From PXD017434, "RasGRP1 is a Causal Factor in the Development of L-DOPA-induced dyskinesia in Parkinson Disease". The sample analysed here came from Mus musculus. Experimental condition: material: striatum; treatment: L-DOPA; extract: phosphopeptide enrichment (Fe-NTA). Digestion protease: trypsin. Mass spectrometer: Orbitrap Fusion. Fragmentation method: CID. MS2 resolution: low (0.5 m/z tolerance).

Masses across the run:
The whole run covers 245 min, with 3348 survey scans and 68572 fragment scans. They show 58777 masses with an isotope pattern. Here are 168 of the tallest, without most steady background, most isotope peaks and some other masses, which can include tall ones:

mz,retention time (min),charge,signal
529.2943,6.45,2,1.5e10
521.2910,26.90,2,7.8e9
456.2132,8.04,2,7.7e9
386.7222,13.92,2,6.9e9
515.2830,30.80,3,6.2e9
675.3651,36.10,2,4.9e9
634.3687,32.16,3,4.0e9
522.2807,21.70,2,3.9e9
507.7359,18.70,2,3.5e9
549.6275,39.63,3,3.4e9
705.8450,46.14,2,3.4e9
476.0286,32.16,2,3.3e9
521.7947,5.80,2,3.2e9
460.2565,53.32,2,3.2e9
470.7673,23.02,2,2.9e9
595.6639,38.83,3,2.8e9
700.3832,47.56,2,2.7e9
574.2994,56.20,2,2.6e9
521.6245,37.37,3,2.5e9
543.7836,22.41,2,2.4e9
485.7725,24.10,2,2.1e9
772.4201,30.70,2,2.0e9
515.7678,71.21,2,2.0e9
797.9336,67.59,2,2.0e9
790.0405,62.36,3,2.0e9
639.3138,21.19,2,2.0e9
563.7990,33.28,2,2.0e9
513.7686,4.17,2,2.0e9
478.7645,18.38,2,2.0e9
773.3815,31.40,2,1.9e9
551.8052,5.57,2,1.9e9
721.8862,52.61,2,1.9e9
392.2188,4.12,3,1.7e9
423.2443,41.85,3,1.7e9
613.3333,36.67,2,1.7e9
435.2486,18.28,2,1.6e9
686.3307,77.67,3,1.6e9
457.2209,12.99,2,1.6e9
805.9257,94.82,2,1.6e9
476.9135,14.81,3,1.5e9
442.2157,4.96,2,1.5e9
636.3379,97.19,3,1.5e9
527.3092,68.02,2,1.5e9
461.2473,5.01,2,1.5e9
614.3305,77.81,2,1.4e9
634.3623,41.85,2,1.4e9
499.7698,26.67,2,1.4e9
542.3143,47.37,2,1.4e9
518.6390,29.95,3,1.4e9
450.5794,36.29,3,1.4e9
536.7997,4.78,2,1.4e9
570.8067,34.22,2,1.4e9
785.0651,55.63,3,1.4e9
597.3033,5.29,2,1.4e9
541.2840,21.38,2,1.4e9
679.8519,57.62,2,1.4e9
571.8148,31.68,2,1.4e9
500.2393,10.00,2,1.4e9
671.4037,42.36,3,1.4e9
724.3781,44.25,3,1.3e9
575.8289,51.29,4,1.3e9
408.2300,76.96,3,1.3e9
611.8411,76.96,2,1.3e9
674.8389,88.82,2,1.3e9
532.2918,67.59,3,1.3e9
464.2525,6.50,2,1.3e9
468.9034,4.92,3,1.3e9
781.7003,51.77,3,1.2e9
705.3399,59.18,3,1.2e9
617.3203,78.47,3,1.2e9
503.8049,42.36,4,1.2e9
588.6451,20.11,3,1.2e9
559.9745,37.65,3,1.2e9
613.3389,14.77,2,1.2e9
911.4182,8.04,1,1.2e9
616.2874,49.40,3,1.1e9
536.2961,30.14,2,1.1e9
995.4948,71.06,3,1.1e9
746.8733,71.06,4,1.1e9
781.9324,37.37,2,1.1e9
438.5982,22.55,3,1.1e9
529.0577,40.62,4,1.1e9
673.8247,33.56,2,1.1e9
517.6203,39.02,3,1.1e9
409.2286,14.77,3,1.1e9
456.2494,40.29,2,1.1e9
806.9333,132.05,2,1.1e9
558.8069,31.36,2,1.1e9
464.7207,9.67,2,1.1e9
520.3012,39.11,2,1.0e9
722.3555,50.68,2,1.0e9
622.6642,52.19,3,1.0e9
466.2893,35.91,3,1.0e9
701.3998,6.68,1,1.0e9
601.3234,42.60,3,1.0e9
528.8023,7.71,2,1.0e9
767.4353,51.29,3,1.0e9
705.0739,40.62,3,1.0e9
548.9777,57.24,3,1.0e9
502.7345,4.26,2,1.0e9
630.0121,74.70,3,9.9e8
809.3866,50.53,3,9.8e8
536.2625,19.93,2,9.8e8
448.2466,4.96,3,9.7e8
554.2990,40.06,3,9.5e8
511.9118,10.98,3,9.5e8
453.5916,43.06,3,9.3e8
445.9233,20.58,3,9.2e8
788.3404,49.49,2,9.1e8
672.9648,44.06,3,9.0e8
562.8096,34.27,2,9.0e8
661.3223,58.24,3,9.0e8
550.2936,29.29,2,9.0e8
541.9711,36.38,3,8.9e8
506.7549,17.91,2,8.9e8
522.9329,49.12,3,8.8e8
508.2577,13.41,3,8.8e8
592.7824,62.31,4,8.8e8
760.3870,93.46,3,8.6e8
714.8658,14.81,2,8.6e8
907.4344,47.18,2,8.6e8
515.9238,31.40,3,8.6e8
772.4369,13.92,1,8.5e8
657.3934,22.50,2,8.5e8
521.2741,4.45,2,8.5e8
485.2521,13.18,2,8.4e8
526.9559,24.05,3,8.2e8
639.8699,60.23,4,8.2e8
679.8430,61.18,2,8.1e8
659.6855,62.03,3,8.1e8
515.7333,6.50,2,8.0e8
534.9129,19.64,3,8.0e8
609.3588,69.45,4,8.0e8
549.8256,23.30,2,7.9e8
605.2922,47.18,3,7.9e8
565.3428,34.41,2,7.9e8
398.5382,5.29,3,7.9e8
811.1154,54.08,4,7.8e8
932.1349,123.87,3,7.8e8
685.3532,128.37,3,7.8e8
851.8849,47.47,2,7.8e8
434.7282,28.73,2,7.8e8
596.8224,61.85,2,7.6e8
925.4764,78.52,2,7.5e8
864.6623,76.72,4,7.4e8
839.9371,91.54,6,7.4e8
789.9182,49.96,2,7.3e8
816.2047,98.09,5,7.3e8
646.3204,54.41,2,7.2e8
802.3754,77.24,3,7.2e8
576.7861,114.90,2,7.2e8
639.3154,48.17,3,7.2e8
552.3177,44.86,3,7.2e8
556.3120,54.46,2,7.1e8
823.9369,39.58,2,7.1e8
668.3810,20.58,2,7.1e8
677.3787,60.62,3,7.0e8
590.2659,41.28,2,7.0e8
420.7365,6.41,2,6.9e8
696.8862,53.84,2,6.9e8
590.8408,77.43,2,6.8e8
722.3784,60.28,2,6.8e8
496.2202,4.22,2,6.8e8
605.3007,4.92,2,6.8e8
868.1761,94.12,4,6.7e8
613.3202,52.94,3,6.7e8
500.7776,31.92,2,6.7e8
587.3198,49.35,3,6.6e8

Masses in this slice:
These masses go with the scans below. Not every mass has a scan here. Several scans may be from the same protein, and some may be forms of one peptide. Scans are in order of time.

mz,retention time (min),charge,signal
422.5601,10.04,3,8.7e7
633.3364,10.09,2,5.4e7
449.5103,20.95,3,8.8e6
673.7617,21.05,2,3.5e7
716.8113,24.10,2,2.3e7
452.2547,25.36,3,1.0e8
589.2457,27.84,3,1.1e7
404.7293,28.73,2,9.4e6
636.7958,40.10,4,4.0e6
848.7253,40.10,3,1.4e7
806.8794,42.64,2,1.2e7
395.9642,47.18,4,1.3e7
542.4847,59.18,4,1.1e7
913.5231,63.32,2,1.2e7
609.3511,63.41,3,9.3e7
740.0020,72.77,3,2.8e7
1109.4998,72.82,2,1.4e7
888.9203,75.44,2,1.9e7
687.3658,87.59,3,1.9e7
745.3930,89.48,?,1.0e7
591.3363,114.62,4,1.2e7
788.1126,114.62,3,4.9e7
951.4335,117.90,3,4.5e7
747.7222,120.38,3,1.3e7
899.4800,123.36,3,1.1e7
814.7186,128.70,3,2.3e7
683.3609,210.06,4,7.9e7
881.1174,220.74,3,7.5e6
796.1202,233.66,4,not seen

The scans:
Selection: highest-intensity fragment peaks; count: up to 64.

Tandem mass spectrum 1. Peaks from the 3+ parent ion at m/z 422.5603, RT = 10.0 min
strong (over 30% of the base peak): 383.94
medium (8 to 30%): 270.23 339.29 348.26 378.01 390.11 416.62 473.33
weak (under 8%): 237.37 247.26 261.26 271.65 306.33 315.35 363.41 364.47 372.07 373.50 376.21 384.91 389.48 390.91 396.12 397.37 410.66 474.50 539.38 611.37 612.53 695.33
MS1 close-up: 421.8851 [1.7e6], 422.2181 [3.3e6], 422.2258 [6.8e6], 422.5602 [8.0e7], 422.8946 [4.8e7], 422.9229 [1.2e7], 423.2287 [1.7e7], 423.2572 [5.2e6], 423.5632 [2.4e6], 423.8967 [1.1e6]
What each peak is: {"473.33": "y2", "237.37": "y2^2", "539.38": "b3", "270.23": "b3^2", "315.35": "y4-H3PO4^2", "695.33": "b5-H3PO4", "348.26": "b5-H3PO4^2", "339.29": "a1", "390.11": "parent-H3PO4^3", "416.62": "parent-H2O^3", "474.50": "y2 iso1"}
Sequence: (tmt)-HATSS(ph)PK(tmt)
ID confidence: 95%
Source protein: Adenylate cyclase type 9 (Adcy9, P51830)

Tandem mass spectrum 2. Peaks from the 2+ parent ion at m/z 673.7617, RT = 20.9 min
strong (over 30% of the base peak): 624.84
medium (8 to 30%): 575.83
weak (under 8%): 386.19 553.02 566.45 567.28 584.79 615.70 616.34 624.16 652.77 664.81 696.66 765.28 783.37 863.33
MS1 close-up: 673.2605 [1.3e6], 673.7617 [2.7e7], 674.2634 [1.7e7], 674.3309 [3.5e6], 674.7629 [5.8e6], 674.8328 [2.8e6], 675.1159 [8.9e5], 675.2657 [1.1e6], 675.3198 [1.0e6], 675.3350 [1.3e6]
What each peak is: {"386.19": "y3", "567.28": "b3-H3PO4", "863.33": "b5-H3PO4", "624.84": "parent-H3PO4^2", "664.81": "parent-H2O^2"}
Sequence: (tmt)-HMS(ph)ES(ph)PNR
ID confidence: 90%
Source protein: Peptidyl-prolyl cis-trans isomerase G (Ppig, A2AR02)

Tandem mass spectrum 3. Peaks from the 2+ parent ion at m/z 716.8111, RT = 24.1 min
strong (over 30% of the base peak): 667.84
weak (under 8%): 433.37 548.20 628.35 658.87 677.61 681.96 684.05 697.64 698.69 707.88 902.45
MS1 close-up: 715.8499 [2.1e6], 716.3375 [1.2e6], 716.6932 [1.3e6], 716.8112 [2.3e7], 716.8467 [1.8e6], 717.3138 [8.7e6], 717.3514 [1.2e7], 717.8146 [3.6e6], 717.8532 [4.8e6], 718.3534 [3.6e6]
What each peak is: {"433.37": "y3", "548.20": "y4", "902.45": "b7-H3PO4", "667.84": "parent-H3PO4^2", "707.88": "parent-H2O^2"}
Sequence: (tmt)-SSSVQS(ph)DEER
ID confidence: 15%
Close rivals: (tmt)-SSS(ph)VQSDEER, probability 10%; (tmt)-SS(ph)SVQSDEER, probability 10%; (tmt)-S(ph)SSVQSDEER, probability 10%; something else, probability 55%
The peaks do not settle the modification site.
Source protein: Transmembrane protein 163 (Tmem163, Q8C996), if the peptide is right

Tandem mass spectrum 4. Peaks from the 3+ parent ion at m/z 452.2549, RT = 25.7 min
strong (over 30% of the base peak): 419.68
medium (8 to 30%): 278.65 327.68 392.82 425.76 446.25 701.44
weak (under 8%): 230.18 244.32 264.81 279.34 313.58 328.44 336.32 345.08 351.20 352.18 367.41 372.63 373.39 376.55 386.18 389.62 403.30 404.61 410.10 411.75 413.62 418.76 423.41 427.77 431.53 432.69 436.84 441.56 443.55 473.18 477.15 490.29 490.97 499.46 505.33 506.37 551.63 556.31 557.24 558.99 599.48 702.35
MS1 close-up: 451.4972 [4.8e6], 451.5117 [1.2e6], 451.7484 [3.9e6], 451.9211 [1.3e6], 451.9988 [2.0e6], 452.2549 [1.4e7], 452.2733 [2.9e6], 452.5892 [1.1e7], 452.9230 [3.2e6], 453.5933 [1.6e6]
What each peak is: {"505.33": "y2", "701.44": "y4", "351.20": "y4^2", "490.29": "b6^2", "556.31": "b3-H3PO4", "278.65": "b3-H3PO4^2", "441.56": "b6-H3PO4^2", "327.68": "b3^2 or b4-H3PO4^2", "425.76": "b5^2 or y5-H2O^2", "419.68": "parent-H3PO4^3", "446.25": "parent-H2O^3", "506.37": "y2 iso1", "557.24": "b3-H3PO4 iso1", "702.35": "y4 iso1"}
Sequence: (tmt)-TRS(ph)PVEK(tmt)
ID confidence: 75%
Close rivals: (tmt)-T(ph)RSPVEK(tmt), probability 10%; something else, probability 15%
The peaks do not settle the modification site.
Source protein: Peptidyl-prolyl cis-trans isomerase G (Ppig, A2AR02), if the peptide is right

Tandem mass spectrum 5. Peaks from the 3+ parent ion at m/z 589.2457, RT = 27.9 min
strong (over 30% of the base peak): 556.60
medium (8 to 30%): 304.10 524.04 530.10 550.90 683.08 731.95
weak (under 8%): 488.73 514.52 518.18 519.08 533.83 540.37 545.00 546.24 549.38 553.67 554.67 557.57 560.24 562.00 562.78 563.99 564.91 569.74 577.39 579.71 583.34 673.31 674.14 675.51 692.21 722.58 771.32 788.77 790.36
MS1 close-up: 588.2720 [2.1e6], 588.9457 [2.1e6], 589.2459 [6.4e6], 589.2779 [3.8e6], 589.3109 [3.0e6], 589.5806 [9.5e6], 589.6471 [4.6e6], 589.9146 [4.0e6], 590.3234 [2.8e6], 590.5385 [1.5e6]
What each peak is: {"304.10": "y2", "488.73": "y8^2", "546.24": "y9^2", "560.24": "b2", "675.51": "b3", "790.36": "b4", "731.95": "b10^2", "683.08": "b10-H3PO4^2", "556.60": "parent-H3PO4^3", "583.34": "parent-H2O^3"}
Sequence: (tmt)-YS(ph)DDGNRETDER
ID confidence: 55%
Close rivals: something else, probability 45%
Source protein: RAB11-binding protein RELCH (Relch, Q148V7), if the peptide is right

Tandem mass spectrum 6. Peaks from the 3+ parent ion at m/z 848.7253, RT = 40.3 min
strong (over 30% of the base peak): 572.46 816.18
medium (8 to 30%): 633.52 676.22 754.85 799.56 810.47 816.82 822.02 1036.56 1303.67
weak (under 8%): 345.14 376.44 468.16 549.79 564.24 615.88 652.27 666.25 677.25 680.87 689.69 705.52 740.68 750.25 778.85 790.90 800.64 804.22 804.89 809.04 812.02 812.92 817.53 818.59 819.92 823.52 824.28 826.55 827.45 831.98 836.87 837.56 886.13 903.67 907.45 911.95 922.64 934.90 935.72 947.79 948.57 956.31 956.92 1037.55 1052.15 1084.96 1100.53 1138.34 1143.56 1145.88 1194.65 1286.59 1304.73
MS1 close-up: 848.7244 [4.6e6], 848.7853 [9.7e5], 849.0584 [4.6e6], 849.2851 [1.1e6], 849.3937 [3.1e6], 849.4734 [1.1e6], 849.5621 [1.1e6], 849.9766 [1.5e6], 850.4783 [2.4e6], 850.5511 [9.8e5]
What each peak is: {"376.44": "y1", "633.52": "y3", "922.64": "y6", "1036.56": "y7", "1303.67": "y10", "799.56": "y12^2", "934.90": "y14^2", "1100.53": "y17^2", "345.14": "b1", "676.22": "b4", "754.85": "b11^2", "1084.96": "b17^2", "817.53": "y5-H2O", "886.13": "y14-H3PO4^2", "1143.56": "b8-H3PO4", "572.46": "b8-H3PO4^2", "907.45": "b15-H3PO4^2", "816.18": "parent-H3PO4^3", "677.25": "b4 iso1", "1037.55": "y7 iso1", "1304.73": "y10 iso1"}
Sequence: (tmt)-DSEDNRQS(ph)PAVNSSDQEK(tmt)
ID confidence: 99%
Source protein: RAB11-binding protein RELCH (Relch, Q148V7)

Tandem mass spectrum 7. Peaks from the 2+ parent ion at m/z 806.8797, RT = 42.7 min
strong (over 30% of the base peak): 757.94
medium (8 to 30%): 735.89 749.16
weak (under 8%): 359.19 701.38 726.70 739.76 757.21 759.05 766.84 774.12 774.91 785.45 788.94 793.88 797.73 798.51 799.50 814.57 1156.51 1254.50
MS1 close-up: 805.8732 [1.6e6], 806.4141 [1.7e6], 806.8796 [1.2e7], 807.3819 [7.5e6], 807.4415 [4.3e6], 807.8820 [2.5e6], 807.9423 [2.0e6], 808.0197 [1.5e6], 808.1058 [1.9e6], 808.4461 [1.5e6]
What each peak is: {"701.38": "y7", "1254.50": "y12", "359.19": "b1", "1156.51": "y12-H3PO4", "814.57": "b6-H3PO4", "757.94": "parent-H3PO4^2", "797.73": "parent-H2O^2"}
Sequence: (tmt)-EPS(ph)TTSGGGQLNR
ID confidence: 20%
Close rivals: (tmt)-EPSTTS(ph)GGGQLNR, probability 15%; (tmt)-EPST(ph)TSGGGQLNR, probability 15%; (tmt)-EPSTT(ph)SGGGQLNR, probability 10%; something else, probability 40%
The peaks do not settle the modification site.
Source protein: RAB11-binding protein RELCH (Relch, Q148V7), if the peptide is right

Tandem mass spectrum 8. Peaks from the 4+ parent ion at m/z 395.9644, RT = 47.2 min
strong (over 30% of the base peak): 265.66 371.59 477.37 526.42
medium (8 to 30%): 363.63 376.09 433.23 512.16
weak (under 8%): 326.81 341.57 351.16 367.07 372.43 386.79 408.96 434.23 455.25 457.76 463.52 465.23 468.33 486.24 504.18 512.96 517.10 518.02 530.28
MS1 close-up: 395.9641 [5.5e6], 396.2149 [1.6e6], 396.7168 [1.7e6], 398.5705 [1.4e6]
What each peak is: {"376.09": "y1", "433.23": "y2", "530.28": "y3", "265.66": "y3^2", "465.23": "y6^2", "457.76": "b5^2", "526.42": "b6^2", "512.16": "y3-H2O", "468.33": "b2-NH3", "408.96": "b5-H3PO4^2", "477.37": "b6-H3PO4^2", "371.59": "parent-H3PO4^4", "434.23": "y2 iso1"}
Sequence: (tmt)-VRS(ph)FDHPGK(tmt)
ID confidence: 90%
Source protein: 4'-phosphopantetheine phosphatase (Pank4, Q80YV4)

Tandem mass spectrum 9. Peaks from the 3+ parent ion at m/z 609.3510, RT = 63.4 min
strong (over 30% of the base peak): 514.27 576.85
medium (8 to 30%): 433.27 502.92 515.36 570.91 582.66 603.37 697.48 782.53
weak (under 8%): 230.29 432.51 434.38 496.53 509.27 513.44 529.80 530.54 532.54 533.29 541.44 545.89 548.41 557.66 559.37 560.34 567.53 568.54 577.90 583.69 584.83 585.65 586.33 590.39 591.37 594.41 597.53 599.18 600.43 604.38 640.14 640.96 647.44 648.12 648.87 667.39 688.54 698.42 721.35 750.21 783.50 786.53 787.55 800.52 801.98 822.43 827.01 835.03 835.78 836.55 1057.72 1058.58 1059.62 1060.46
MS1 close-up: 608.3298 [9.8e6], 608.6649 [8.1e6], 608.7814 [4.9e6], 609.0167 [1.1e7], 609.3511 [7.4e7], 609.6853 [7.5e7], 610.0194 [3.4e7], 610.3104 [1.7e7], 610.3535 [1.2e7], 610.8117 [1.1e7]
What each peak is: {"433.27": "y2", "548.41": "y3", "647.44": "y4", "502.92": "y5^2", "590.39": "b6^2", "640.14": "b7^2", "697.48": "b8^2", "514.27": "b3-H3PO4", "594.41": "b3-H2O", "541.44": "b6-H3PO4^2", "576.85": "parent-H3PO4^3", "603.37": "parent-H2O^3", "434.38": "y2 iso1", "515.36": "b3-H3PO4 iso1"}
Sequence: (tmt)-SNT(ph)PIK(tmt)VDGK(tmt)
ID confidence: 85%
Close rivals: (tmt)-S(ph)NTPIK(tmt)VDGK(tmt), probability 15%
The peaks do not settle the modification site.
Source protein: Glucose-6-phosphate isomerase (Gpi, P06745)

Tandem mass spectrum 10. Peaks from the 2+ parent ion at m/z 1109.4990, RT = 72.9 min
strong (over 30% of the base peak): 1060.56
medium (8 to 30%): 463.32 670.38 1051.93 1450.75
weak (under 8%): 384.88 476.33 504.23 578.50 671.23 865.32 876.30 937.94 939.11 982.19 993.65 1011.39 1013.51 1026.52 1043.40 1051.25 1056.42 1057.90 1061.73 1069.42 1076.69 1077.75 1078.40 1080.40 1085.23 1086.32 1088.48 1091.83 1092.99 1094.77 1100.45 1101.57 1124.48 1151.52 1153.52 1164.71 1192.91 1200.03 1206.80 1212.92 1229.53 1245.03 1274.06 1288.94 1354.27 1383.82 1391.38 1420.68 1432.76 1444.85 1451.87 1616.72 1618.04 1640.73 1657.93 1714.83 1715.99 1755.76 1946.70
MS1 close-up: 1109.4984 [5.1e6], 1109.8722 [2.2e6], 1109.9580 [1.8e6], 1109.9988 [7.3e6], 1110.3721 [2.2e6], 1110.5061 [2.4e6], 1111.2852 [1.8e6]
What each peak is: {"463.32": "y2", "578.50": "y3", "993.65": "y8", "1094.77": "y9", "1450.75": "y12", "1714.83": "y14", "504.23": "b2", "1640.73": "b13", "1755.76": "b14", "1076.69": "y9-H2O", "1616.72": "y14-H3PO4", "670.38": "b4-H3PO4", "1026.52": "b7-H3PO4", "1657.93": "b14-H3PO4", "476.33": "a2", "1060.56": "parent-H3PO4^2", "1100.45": "parent-H2O^2", "671.23": "b4-H3PO4 iso1", "1077.75": "y9-H2O iso1", "1451.87": "y12 iso1", "1715.99": "y14 iso1"}
Sequence: (tmt)-NC(cam)PS(ph)PMQTGAATDDSK(tmt)
ID confidence: 99%
Source protein: ELAV-like protein 4 (Elavl4, Q61701)

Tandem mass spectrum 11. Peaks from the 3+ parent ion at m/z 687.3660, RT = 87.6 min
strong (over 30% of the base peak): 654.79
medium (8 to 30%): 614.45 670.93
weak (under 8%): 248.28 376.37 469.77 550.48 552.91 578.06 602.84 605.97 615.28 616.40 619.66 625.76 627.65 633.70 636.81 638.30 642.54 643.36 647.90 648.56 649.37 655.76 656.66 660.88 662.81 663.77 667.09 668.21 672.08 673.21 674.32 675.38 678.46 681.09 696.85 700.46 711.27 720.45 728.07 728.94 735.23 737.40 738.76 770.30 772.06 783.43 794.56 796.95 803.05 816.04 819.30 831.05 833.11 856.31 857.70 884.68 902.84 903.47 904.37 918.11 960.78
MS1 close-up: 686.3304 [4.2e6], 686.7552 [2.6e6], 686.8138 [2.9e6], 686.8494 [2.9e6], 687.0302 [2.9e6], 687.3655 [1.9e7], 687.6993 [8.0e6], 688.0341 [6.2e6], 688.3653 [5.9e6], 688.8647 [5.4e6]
What each peak is: no assignments
Sequence: unidentified

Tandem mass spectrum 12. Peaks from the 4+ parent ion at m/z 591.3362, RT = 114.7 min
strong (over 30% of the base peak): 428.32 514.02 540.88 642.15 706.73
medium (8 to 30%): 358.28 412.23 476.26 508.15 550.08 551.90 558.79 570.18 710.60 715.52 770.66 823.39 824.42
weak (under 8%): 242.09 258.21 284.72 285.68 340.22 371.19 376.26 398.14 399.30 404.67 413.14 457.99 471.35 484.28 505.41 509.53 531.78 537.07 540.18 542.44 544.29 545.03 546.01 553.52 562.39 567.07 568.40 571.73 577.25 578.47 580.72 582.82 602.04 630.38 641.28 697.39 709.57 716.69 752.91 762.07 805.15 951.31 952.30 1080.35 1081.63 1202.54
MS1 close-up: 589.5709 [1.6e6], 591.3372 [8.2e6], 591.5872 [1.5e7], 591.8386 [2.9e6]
What each peak is: {"376.26": "y1", "505.41": "y2", "715.52": "y4", "537.07": "y5^2", "642.15": "y7^2", "428.32": "y7^3", "706.73": "y8^2", "770.66": "y9^2", "514.02": "y9^3", "551.90": "y10^3", "710.60": "b4", "823.39": "b5", "412.23": "b5^2", "951.31": "b6", "476.26": "b6^2", "1080.35": "b7", "540.88": "b7^2", "508.15": "y9-H2O^3", "358.28": "y1-H2O or y4^2", "716.69": "y4 iso1", "952.30": "b6 iso1"}
Sequence: (tmt)-SS(ph)PEIQEPIK(tmt)PLEK(tmt)
ID confidence: 75%
Close rivals: (tmt)-S(ph)SPEIQEPIK(tmt)PLEK(tmt), probability 20%
The peaks do not settle the modification site.
Source protein: RAB11-binding protein RELCH (Relch, Q148V7)

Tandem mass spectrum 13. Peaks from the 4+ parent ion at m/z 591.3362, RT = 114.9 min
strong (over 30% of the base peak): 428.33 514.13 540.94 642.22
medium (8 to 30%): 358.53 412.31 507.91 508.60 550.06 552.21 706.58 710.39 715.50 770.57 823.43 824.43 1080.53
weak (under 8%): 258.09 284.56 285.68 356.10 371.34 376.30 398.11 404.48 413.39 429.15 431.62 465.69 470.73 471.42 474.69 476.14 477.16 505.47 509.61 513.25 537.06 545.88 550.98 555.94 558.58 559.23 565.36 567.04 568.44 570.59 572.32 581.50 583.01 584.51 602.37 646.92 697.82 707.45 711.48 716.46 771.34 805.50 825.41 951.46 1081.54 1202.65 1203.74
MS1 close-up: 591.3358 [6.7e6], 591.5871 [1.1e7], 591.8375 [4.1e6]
What each peak is: {"376.30": "y1", "505.47": "y2", "715.50": "y4", "358.53": "y4^2", "642.22": "y7^2", "428.33": "y7^3", "706.58": "y8^2", "770.57": "y9^2", "514.13": "y9^3", "710.39": "b4", "823.43": "b5", "412.31": "b5^2", "951.46": "b6", "1080.53": "b7", "540.94": "b7^2", "805.50": "b5-H2O", "711.48": "b4 iso1", "716.46": "y4 iso1", "824.43": "b5 iso1", "1081.54": "b7 iso1"}
Sequence: (tmt)-SS(ph)PEIQEPIK(tmt)PLEK(tmt)
ID confidence: 85%
Close rivals: (tmt)-S(ph)SPEIQEPIK(tmt)PLEK(tmt), probability 15%
The peaks do not settle the modification site.
Source protein: RAB11-binding protein RELCH (Relch, Q148V7)

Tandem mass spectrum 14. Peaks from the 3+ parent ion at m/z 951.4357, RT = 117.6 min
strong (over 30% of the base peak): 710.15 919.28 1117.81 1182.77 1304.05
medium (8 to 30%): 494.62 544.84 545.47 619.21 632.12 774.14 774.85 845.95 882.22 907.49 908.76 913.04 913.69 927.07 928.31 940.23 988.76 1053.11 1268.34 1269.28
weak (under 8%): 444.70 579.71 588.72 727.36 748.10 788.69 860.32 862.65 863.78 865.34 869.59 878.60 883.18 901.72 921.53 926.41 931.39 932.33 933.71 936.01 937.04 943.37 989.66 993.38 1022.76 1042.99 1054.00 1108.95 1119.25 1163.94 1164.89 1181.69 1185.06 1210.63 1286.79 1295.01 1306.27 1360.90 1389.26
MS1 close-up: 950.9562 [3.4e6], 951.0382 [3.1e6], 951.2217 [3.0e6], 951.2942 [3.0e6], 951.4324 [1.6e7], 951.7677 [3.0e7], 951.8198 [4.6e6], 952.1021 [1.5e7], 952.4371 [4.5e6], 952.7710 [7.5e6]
What each peak is: {"619.21": "y6", "1306.27": "y11", "494.62": "b5^2", "544.84": "b6^2", "632.12": "b8^2", "710.15": "b10^2", "774.14": "b11^2", "988.76": "b14^2", "1053.11": "b15^2", "1117.81": "b16^2", "1210.63": "b18^2", "1268.34": "b19^2", "1304.05": "b20^2", "1360.90": "b21^2", "860.32": "y8-NH3", "882.22": "b13-H3PO4^2"}
Sequence: (tmt)-K(tmt)VSDVTSSGVQS(ph)FDEEEGDANN
ID confidence: 98%
Source protein: Protein FAM131B (Fam131b, Q3TY60)

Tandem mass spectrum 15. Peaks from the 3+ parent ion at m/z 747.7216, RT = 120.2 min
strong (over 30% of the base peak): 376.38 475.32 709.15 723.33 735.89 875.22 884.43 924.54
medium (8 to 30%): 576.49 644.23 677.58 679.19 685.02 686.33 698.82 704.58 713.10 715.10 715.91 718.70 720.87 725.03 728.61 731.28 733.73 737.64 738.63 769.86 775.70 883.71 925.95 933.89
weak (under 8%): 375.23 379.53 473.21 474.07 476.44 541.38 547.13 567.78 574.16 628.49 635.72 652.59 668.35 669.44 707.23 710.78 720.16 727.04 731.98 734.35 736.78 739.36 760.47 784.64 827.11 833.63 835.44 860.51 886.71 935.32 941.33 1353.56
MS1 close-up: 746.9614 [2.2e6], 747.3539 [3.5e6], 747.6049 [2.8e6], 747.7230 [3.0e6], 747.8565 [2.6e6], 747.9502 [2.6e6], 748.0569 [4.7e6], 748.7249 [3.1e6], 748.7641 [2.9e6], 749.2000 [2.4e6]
What each peak is: {"376.38": "y1", "475.32": "y2", "576.49": "y3", "704.58": "y4", "775.70": "y5", "679.19": "y10^2", "644.23": "b5", "731.28": "b6", "1353.56": "b12", "677.58": "b12^2", "733.73": "b13^2", "833.63": "b15^2", "933.89": "b17^2", "628.49": "b12-H3PO4^2", "668.35": "b12-H2O^2", "685.02": "b13-H3PO4^2", "725.03": "b13-H2O^2", "720.87": "b14-H3PO4^2", "760.47": "b14-H2O^2", "784.64": "b15-H3PO4^2", "875.22": "b16-H2O^2", "924.54": "b17-H2O^2", "715.10": "parent-H3PO4^3", "476.44": "y2 iso1"}
Sequence: (tmt)-GQGTASPGS(ph)VSDLAQTVK(tmt)
ID confidence: 40%
Close rivals: (tmt)-GQGTASPGSVS(ph)DLAQTVK(tmt), probability 35%; (tmt)-GQGTAS(ph)PGSVSDLAQTVK(tmt), probability 25%
The peaks do not settle the modification site.
Source protein: Adenylate cyclase type 9 (Adcy9, P51830)

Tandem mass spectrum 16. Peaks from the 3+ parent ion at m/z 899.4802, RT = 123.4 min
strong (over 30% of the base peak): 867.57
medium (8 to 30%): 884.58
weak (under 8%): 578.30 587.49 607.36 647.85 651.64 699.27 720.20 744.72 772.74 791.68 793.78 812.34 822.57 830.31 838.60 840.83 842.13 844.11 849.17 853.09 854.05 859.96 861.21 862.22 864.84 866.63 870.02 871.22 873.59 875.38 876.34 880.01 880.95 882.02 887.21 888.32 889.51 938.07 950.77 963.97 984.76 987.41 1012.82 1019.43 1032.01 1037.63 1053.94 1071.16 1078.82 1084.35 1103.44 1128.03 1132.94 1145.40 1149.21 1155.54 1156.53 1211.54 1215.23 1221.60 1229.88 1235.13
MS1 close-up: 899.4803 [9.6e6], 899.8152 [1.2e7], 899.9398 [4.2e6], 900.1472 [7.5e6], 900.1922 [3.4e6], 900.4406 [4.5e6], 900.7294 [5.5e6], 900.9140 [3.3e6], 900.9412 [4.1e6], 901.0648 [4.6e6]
What each peak is: no assignments
Sequence: unknown

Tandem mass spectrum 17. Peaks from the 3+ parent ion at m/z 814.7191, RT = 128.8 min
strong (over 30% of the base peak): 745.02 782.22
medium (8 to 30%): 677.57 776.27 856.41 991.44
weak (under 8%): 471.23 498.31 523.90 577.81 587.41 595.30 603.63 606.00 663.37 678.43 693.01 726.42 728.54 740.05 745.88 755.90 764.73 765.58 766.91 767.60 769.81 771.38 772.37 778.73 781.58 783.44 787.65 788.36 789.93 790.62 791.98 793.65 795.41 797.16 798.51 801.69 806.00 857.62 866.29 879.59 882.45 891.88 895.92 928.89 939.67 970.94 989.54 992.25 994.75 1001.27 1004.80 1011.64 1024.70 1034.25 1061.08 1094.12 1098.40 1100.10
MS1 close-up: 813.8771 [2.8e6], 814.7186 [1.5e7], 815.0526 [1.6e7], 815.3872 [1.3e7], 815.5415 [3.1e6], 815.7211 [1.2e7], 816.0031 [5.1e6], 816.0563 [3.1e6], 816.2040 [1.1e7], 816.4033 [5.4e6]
What each peak is: {"765.58": "y7", "991.44": "y9", "745.02": "y13^2", "677.57": "b10-H3PO4^2", "790.62": "b12-H3PO4^2", "856.41": "b6-H3PO4 or b13-H3PO4^2", "782.22": "parent-H3PO4^3", "992.25": "y9 iso1"}
Sequence: (tmt)-DLESLS(ph)PREDPEMSTALSR
ID confidence: 70%
Close rivals: (tmt)-DLES(ph)LSPREDPEMSTALSR, probability 20%
The peaks do not settle the modification site.
Source protein: Protein FAM131B (Fam131b, Q3TY60)

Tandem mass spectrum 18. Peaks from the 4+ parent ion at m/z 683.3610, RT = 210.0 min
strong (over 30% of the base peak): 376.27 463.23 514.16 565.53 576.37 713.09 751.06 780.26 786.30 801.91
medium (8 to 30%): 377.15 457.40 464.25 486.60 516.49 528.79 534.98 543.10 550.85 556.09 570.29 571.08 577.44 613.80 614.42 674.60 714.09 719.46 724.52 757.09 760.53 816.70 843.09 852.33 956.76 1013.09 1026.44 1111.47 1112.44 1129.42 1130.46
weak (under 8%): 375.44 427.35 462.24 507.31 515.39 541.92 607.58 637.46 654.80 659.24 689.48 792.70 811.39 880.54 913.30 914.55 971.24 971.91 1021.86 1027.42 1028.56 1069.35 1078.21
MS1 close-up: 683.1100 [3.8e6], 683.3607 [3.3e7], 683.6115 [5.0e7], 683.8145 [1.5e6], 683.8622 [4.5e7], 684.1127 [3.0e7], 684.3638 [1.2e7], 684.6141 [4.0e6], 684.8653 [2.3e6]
What each peak is: {"376.27": "y1", "463.23": "y2", "576.37": "y3", "689.48": "y4", "801.91": "y12^2", "880.54": "y14^2", "811.39": "b4", "971.24": "b5", "1129.42": "b7", "816.70": "b11^2", "1078.21": "b16^2", "1111.47": "b7-H2O", "751.06": "b10-H2O^2", "843.09": "b12-H2O^2 or y13-H2O^2", "852.33": "y13^2 or b12^2", "377.15": "y1 iso1", "464.25": "y2 iso1", "577.44": "y3 iso1", "1112.44": "b7-H2O iso1", "1130.46": "b7 iso1"}
Sequence: (tmt)-TWT(ph)LC(cam)GTPEYLAPEIILSK(tmt)
ID confidence: 60%
Close rivals: (tmt)-T(ph)WTLC(cam)GTPEYLAPEIILSK(tmt), probability 20%; (tmt)-TWTLC(cam)GT(ph)PEYLAPEIILSK(tmt), probability 10%
The peaks do not settle the modification site.
Source protein: cAMP-dependent protein kinase catalytic subunit alpha (Prkaca, P05132) (or a close relative)

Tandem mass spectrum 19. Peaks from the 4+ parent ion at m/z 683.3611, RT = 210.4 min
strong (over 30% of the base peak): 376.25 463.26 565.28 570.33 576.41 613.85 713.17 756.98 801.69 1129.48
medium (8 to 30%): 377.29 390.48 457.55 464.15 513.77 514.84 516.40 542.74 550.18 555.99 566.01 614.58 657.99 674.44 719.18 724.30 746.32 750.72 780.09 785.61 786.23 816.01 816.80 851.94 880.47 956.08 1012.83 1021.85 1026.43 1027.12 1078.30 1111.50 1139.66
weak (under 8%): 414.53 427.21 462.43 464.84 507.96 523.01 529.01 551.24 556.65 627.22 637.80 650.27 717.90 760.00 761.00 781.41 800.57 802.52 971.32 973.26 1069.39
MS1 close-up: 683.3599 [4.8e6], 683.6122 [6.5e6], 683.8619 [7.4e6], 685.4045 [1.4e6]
What each peak is: {"376.25": "y1", "463.26": "y2", "576.41": "y3", "801.69": "y12^2", "880.47": "y14^2", "971.32": "b5", "1129.48": "b7", "613.85": "b8^2", "760.00": "b10^2", "816.80": "b11^2", "1021.85": "b15^2", "1078.30": "b16^2", "785.61": "y5-NH3", "1111.50": "b7-H2O", "956.08": "b14-H2O^2", "851.94": "y13^2 or b12^2", "377.29": "y1 iso1", "464.15": "y2 iso1"}
Sequence: (tmt)-TWT(ph)LC(cam)GTPEYLAPEIILSK(tmt)
ID confidence: 60%
Close rivals: (tmt)-TWTLC(cam)GT(ph)PEYLAPEIILSK(tmt), probability 20%; (tmt)-T(ph)WTLC(cam)GTPEYLAPEIILSK(tmt), probability 15%
The peaks do not settle the modification site.
Source protein: cAMP-dependent protein kinase catalytic subunit alpha (Prkaca, P05132) (or a close relative)

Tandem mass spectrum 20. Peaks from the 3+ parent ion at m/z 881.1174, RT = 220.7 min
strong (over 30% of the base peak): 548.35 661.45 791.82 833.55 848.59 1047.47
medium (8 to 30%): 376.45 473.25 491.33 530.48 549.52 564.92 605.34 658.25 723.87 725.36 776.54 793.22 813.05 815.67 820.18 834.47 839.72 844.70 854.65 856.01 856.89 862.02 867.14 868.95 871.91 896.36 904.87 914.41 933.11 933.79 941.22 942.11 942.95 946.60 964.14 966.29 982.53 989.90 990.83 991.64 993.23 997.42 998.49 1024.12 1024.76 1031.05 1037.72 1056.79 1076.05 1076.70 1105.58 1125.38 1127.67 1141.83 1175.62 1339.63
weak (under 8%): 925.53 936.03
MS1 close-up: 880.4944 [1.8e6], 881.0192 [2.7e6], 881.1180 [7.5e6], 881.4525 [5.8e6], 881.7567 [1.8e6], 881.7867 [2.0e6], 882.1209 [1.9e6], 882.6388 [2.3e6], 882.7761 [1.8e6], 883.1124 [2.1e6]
What each peak is: {"376.45": "y1", "491.33": "y2", "548.35": "y3", "661.45": "y4", "776.54": "y5", "833.55": "y6", "946.60": "y7", "658.25": "b4", "997.42": "b7", "1339.63": "b10", "791.82": "b12^2", "933.79": "b15^2", "1047.47": "b17^2", "1076.05": "b18^2", "473.25": "b3-H3PO4", "725.36": "b11-H2O^2", "856.01": "b14-H3PO4^2", "549.52": "y3 iso1", "834.47": "y6 iso1", "998.49": "b7 iso1"}
Sequence: (tmt)-SS(ph)SSPELQTLQDILGDLGDK(tmt)
ID confidence: 35%
Close rivals: (tmt)-SSS(ph)SPELQTLQDILGDLGDK(tmt), probability 30%; (tmt)-S(ph)SSSPELQTLQDILGDLGDK(tmt), probability 20%; (tmt)-SSSS(ph)PELQTLQDILGDLGDK(tmt), probability 15%
The peaks do not settle the modification site.
Source protein: Tuberin (Tsc2, Q61037)

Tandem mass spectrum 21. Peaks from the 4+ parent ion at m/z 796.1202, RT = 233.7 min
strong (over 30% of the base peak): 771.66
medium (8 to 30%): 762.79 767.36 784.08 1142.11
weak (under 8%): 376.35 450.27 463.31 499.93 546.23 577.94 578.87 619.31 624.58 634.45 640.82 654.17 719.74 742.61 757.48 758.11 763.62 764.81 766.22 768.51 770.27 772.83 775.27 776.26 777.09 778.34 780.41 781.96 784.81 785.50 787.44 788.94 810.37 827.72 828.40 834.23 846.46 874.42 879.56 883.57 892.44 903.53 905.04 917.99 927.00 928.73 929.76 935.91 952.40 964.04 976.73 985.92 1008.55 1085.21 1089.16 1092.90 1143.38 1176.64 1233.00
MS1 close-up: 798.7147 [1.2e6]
What each peak is: {"376.35": "y1", "619.31": "y3", "892.44": "y12^2", "1089.16": "y15^2", "1142.11": "b18^2", "1176.64": "b19-H3PO4^2", "1233.00": "b20-H3PO4^2", "771.66": "parent-H3PO4^4"}
Sequence: (tmt)-GPGDTSNFDDYEEEEIRVS(ph)INEK(tmt)
ID confidence: 98%
Source protein: cAMP-dependent protein kinase catalytic subunit alpha (Prkaca, P05132)

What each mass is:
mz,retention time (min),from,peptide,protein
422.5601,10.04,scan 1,(tmt)-HATSS(ph)PK(tmt),Adcy9
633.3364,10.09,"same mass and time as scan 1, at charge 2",(tmt)-HATSS(ph)PK(tmt),Adcy9
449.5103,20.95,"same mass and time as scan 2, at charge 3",(tmt)-HMS(ph)ES(ph)PNR,Ppig
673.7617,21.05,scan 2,(tmt)-HMS(ph)ES(ph)PNR,Ppig
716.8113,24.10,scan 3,(tmt)-SSSVQS(ph)DEER (only a guess),"Tmem163, if the peptide is right"
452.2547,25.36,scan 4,(tmt)-TRS(ph)PVEK(tmt) (uncertain),"Ppig, if the peptide is right"
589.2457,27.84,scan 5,(tmt)-YS(ph)DDGNRETDER (uncertain),"Relch, if the peptide is right"
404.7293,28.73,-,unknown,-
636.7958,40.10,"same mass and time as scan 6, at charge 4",(tmt)-DSEDNRQS(ph)PAVNSSDQEK(tmt),Relch
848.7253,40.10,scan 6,(tmt)-DSEDNRQS(ph)PAVNSSDQEK(tmt),Relch
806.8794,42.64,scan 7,(tmt)-EPS(ph)TTSGGGQLNR (only a guess),"Relch, if the peptide is right"
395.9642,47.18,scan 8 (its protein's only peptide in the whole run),(tmt)-VRS(ph)FDHPGK(tmt),Pank4 (rests on one peptide)
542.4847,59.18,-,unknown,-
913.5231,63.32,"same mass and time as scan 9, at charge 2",(tmt)-SNT(ph)PIK(tmt)VDGK(tmt) (site uncertain),Gpi
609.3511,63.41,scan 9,(tmt)-SNT(ph)PIK(tmt)VDGK(tmt) (site uncertain),Gpi
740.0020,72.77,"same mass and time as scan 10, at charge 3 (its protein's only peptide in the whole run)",(tmt)-NC(cam)PS(ph)PMQTGAATDDSK(tmt),Elavl4 (rests on one peptide)
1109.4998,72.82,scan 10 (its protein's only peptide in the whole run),(tmt)-NC(cam)PS(ph)PMQTGAATDDSK(tmt),Elavl4 (rests on one peptide)
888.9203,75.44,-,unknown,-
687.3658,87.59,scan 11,unknown,-
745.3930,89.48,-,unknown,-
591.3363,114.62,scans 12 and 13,(tmt)-SS(ph)PEIQEPIK(tmt)PLEK(tmt) (site uncertain),Relch
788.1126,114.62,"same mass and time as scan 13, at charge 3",(tmt)-SS(ph)PEIQEPIK(tmt)PLEK(tmt) (site uncertain),Relch
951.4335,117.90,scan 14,(tmt)-K(tmt)VSDVTSSGVQS(ph)FDEEEGDANN,Fam131b
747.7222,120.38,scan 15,(tmt)-GQGTASPGS(ph)VSDLAQTVK(tmt) (site uncertain),Adcy9
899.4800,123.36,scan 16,unknown,-
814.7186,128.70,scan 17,(tmt)-DLESLS(ph)PREDPEMSTALSR (site uncertain),Fam131b
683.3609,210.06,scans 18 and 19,(tmt)-TWT(ph)LC(cam)GTPEYLAPEIILSK(tmt) (site uncertain),Prkaca (or a close relative)
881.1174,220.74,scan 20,(tmt)-SS(ph)SSPELQTLQDILGDLGDK(tmt) (site uncertain),Tsc2
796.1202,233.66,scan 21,(tmt)-GPGDTSNFDDYEEEEIRVS(ph)INEK(tmt),Prkaca

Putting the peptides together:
- Scans 1 and 15: 2 peptides of Adenylate cyclase type 9 (Adcy9, P51830). These scans cover residues 361-367 and 605-622 of its 1353 residues.
- Scans 6, 12 and 13: 2 peptides of RAB11-binding protein RELCH (Relch, Q148V7). These scans cover residues 243-256 and 415-432 of its 1216 residues. Scans 5 and 7 may belong here too.
- Scans 14 and 17: 2 peptides of Protein FAM131B (Fam131b, Q3TY60). These scans cover residues 292-332 of its 332 residues.
- Scans 18, 19 and 21: 2 peptides of cAMP-dependent protein kinase catalytic subunit alpha (Prkaca, P05132). These scans cover residues 196-214 and 321-343 of its 351 residues. 1 of the peptides could also come from a close relative.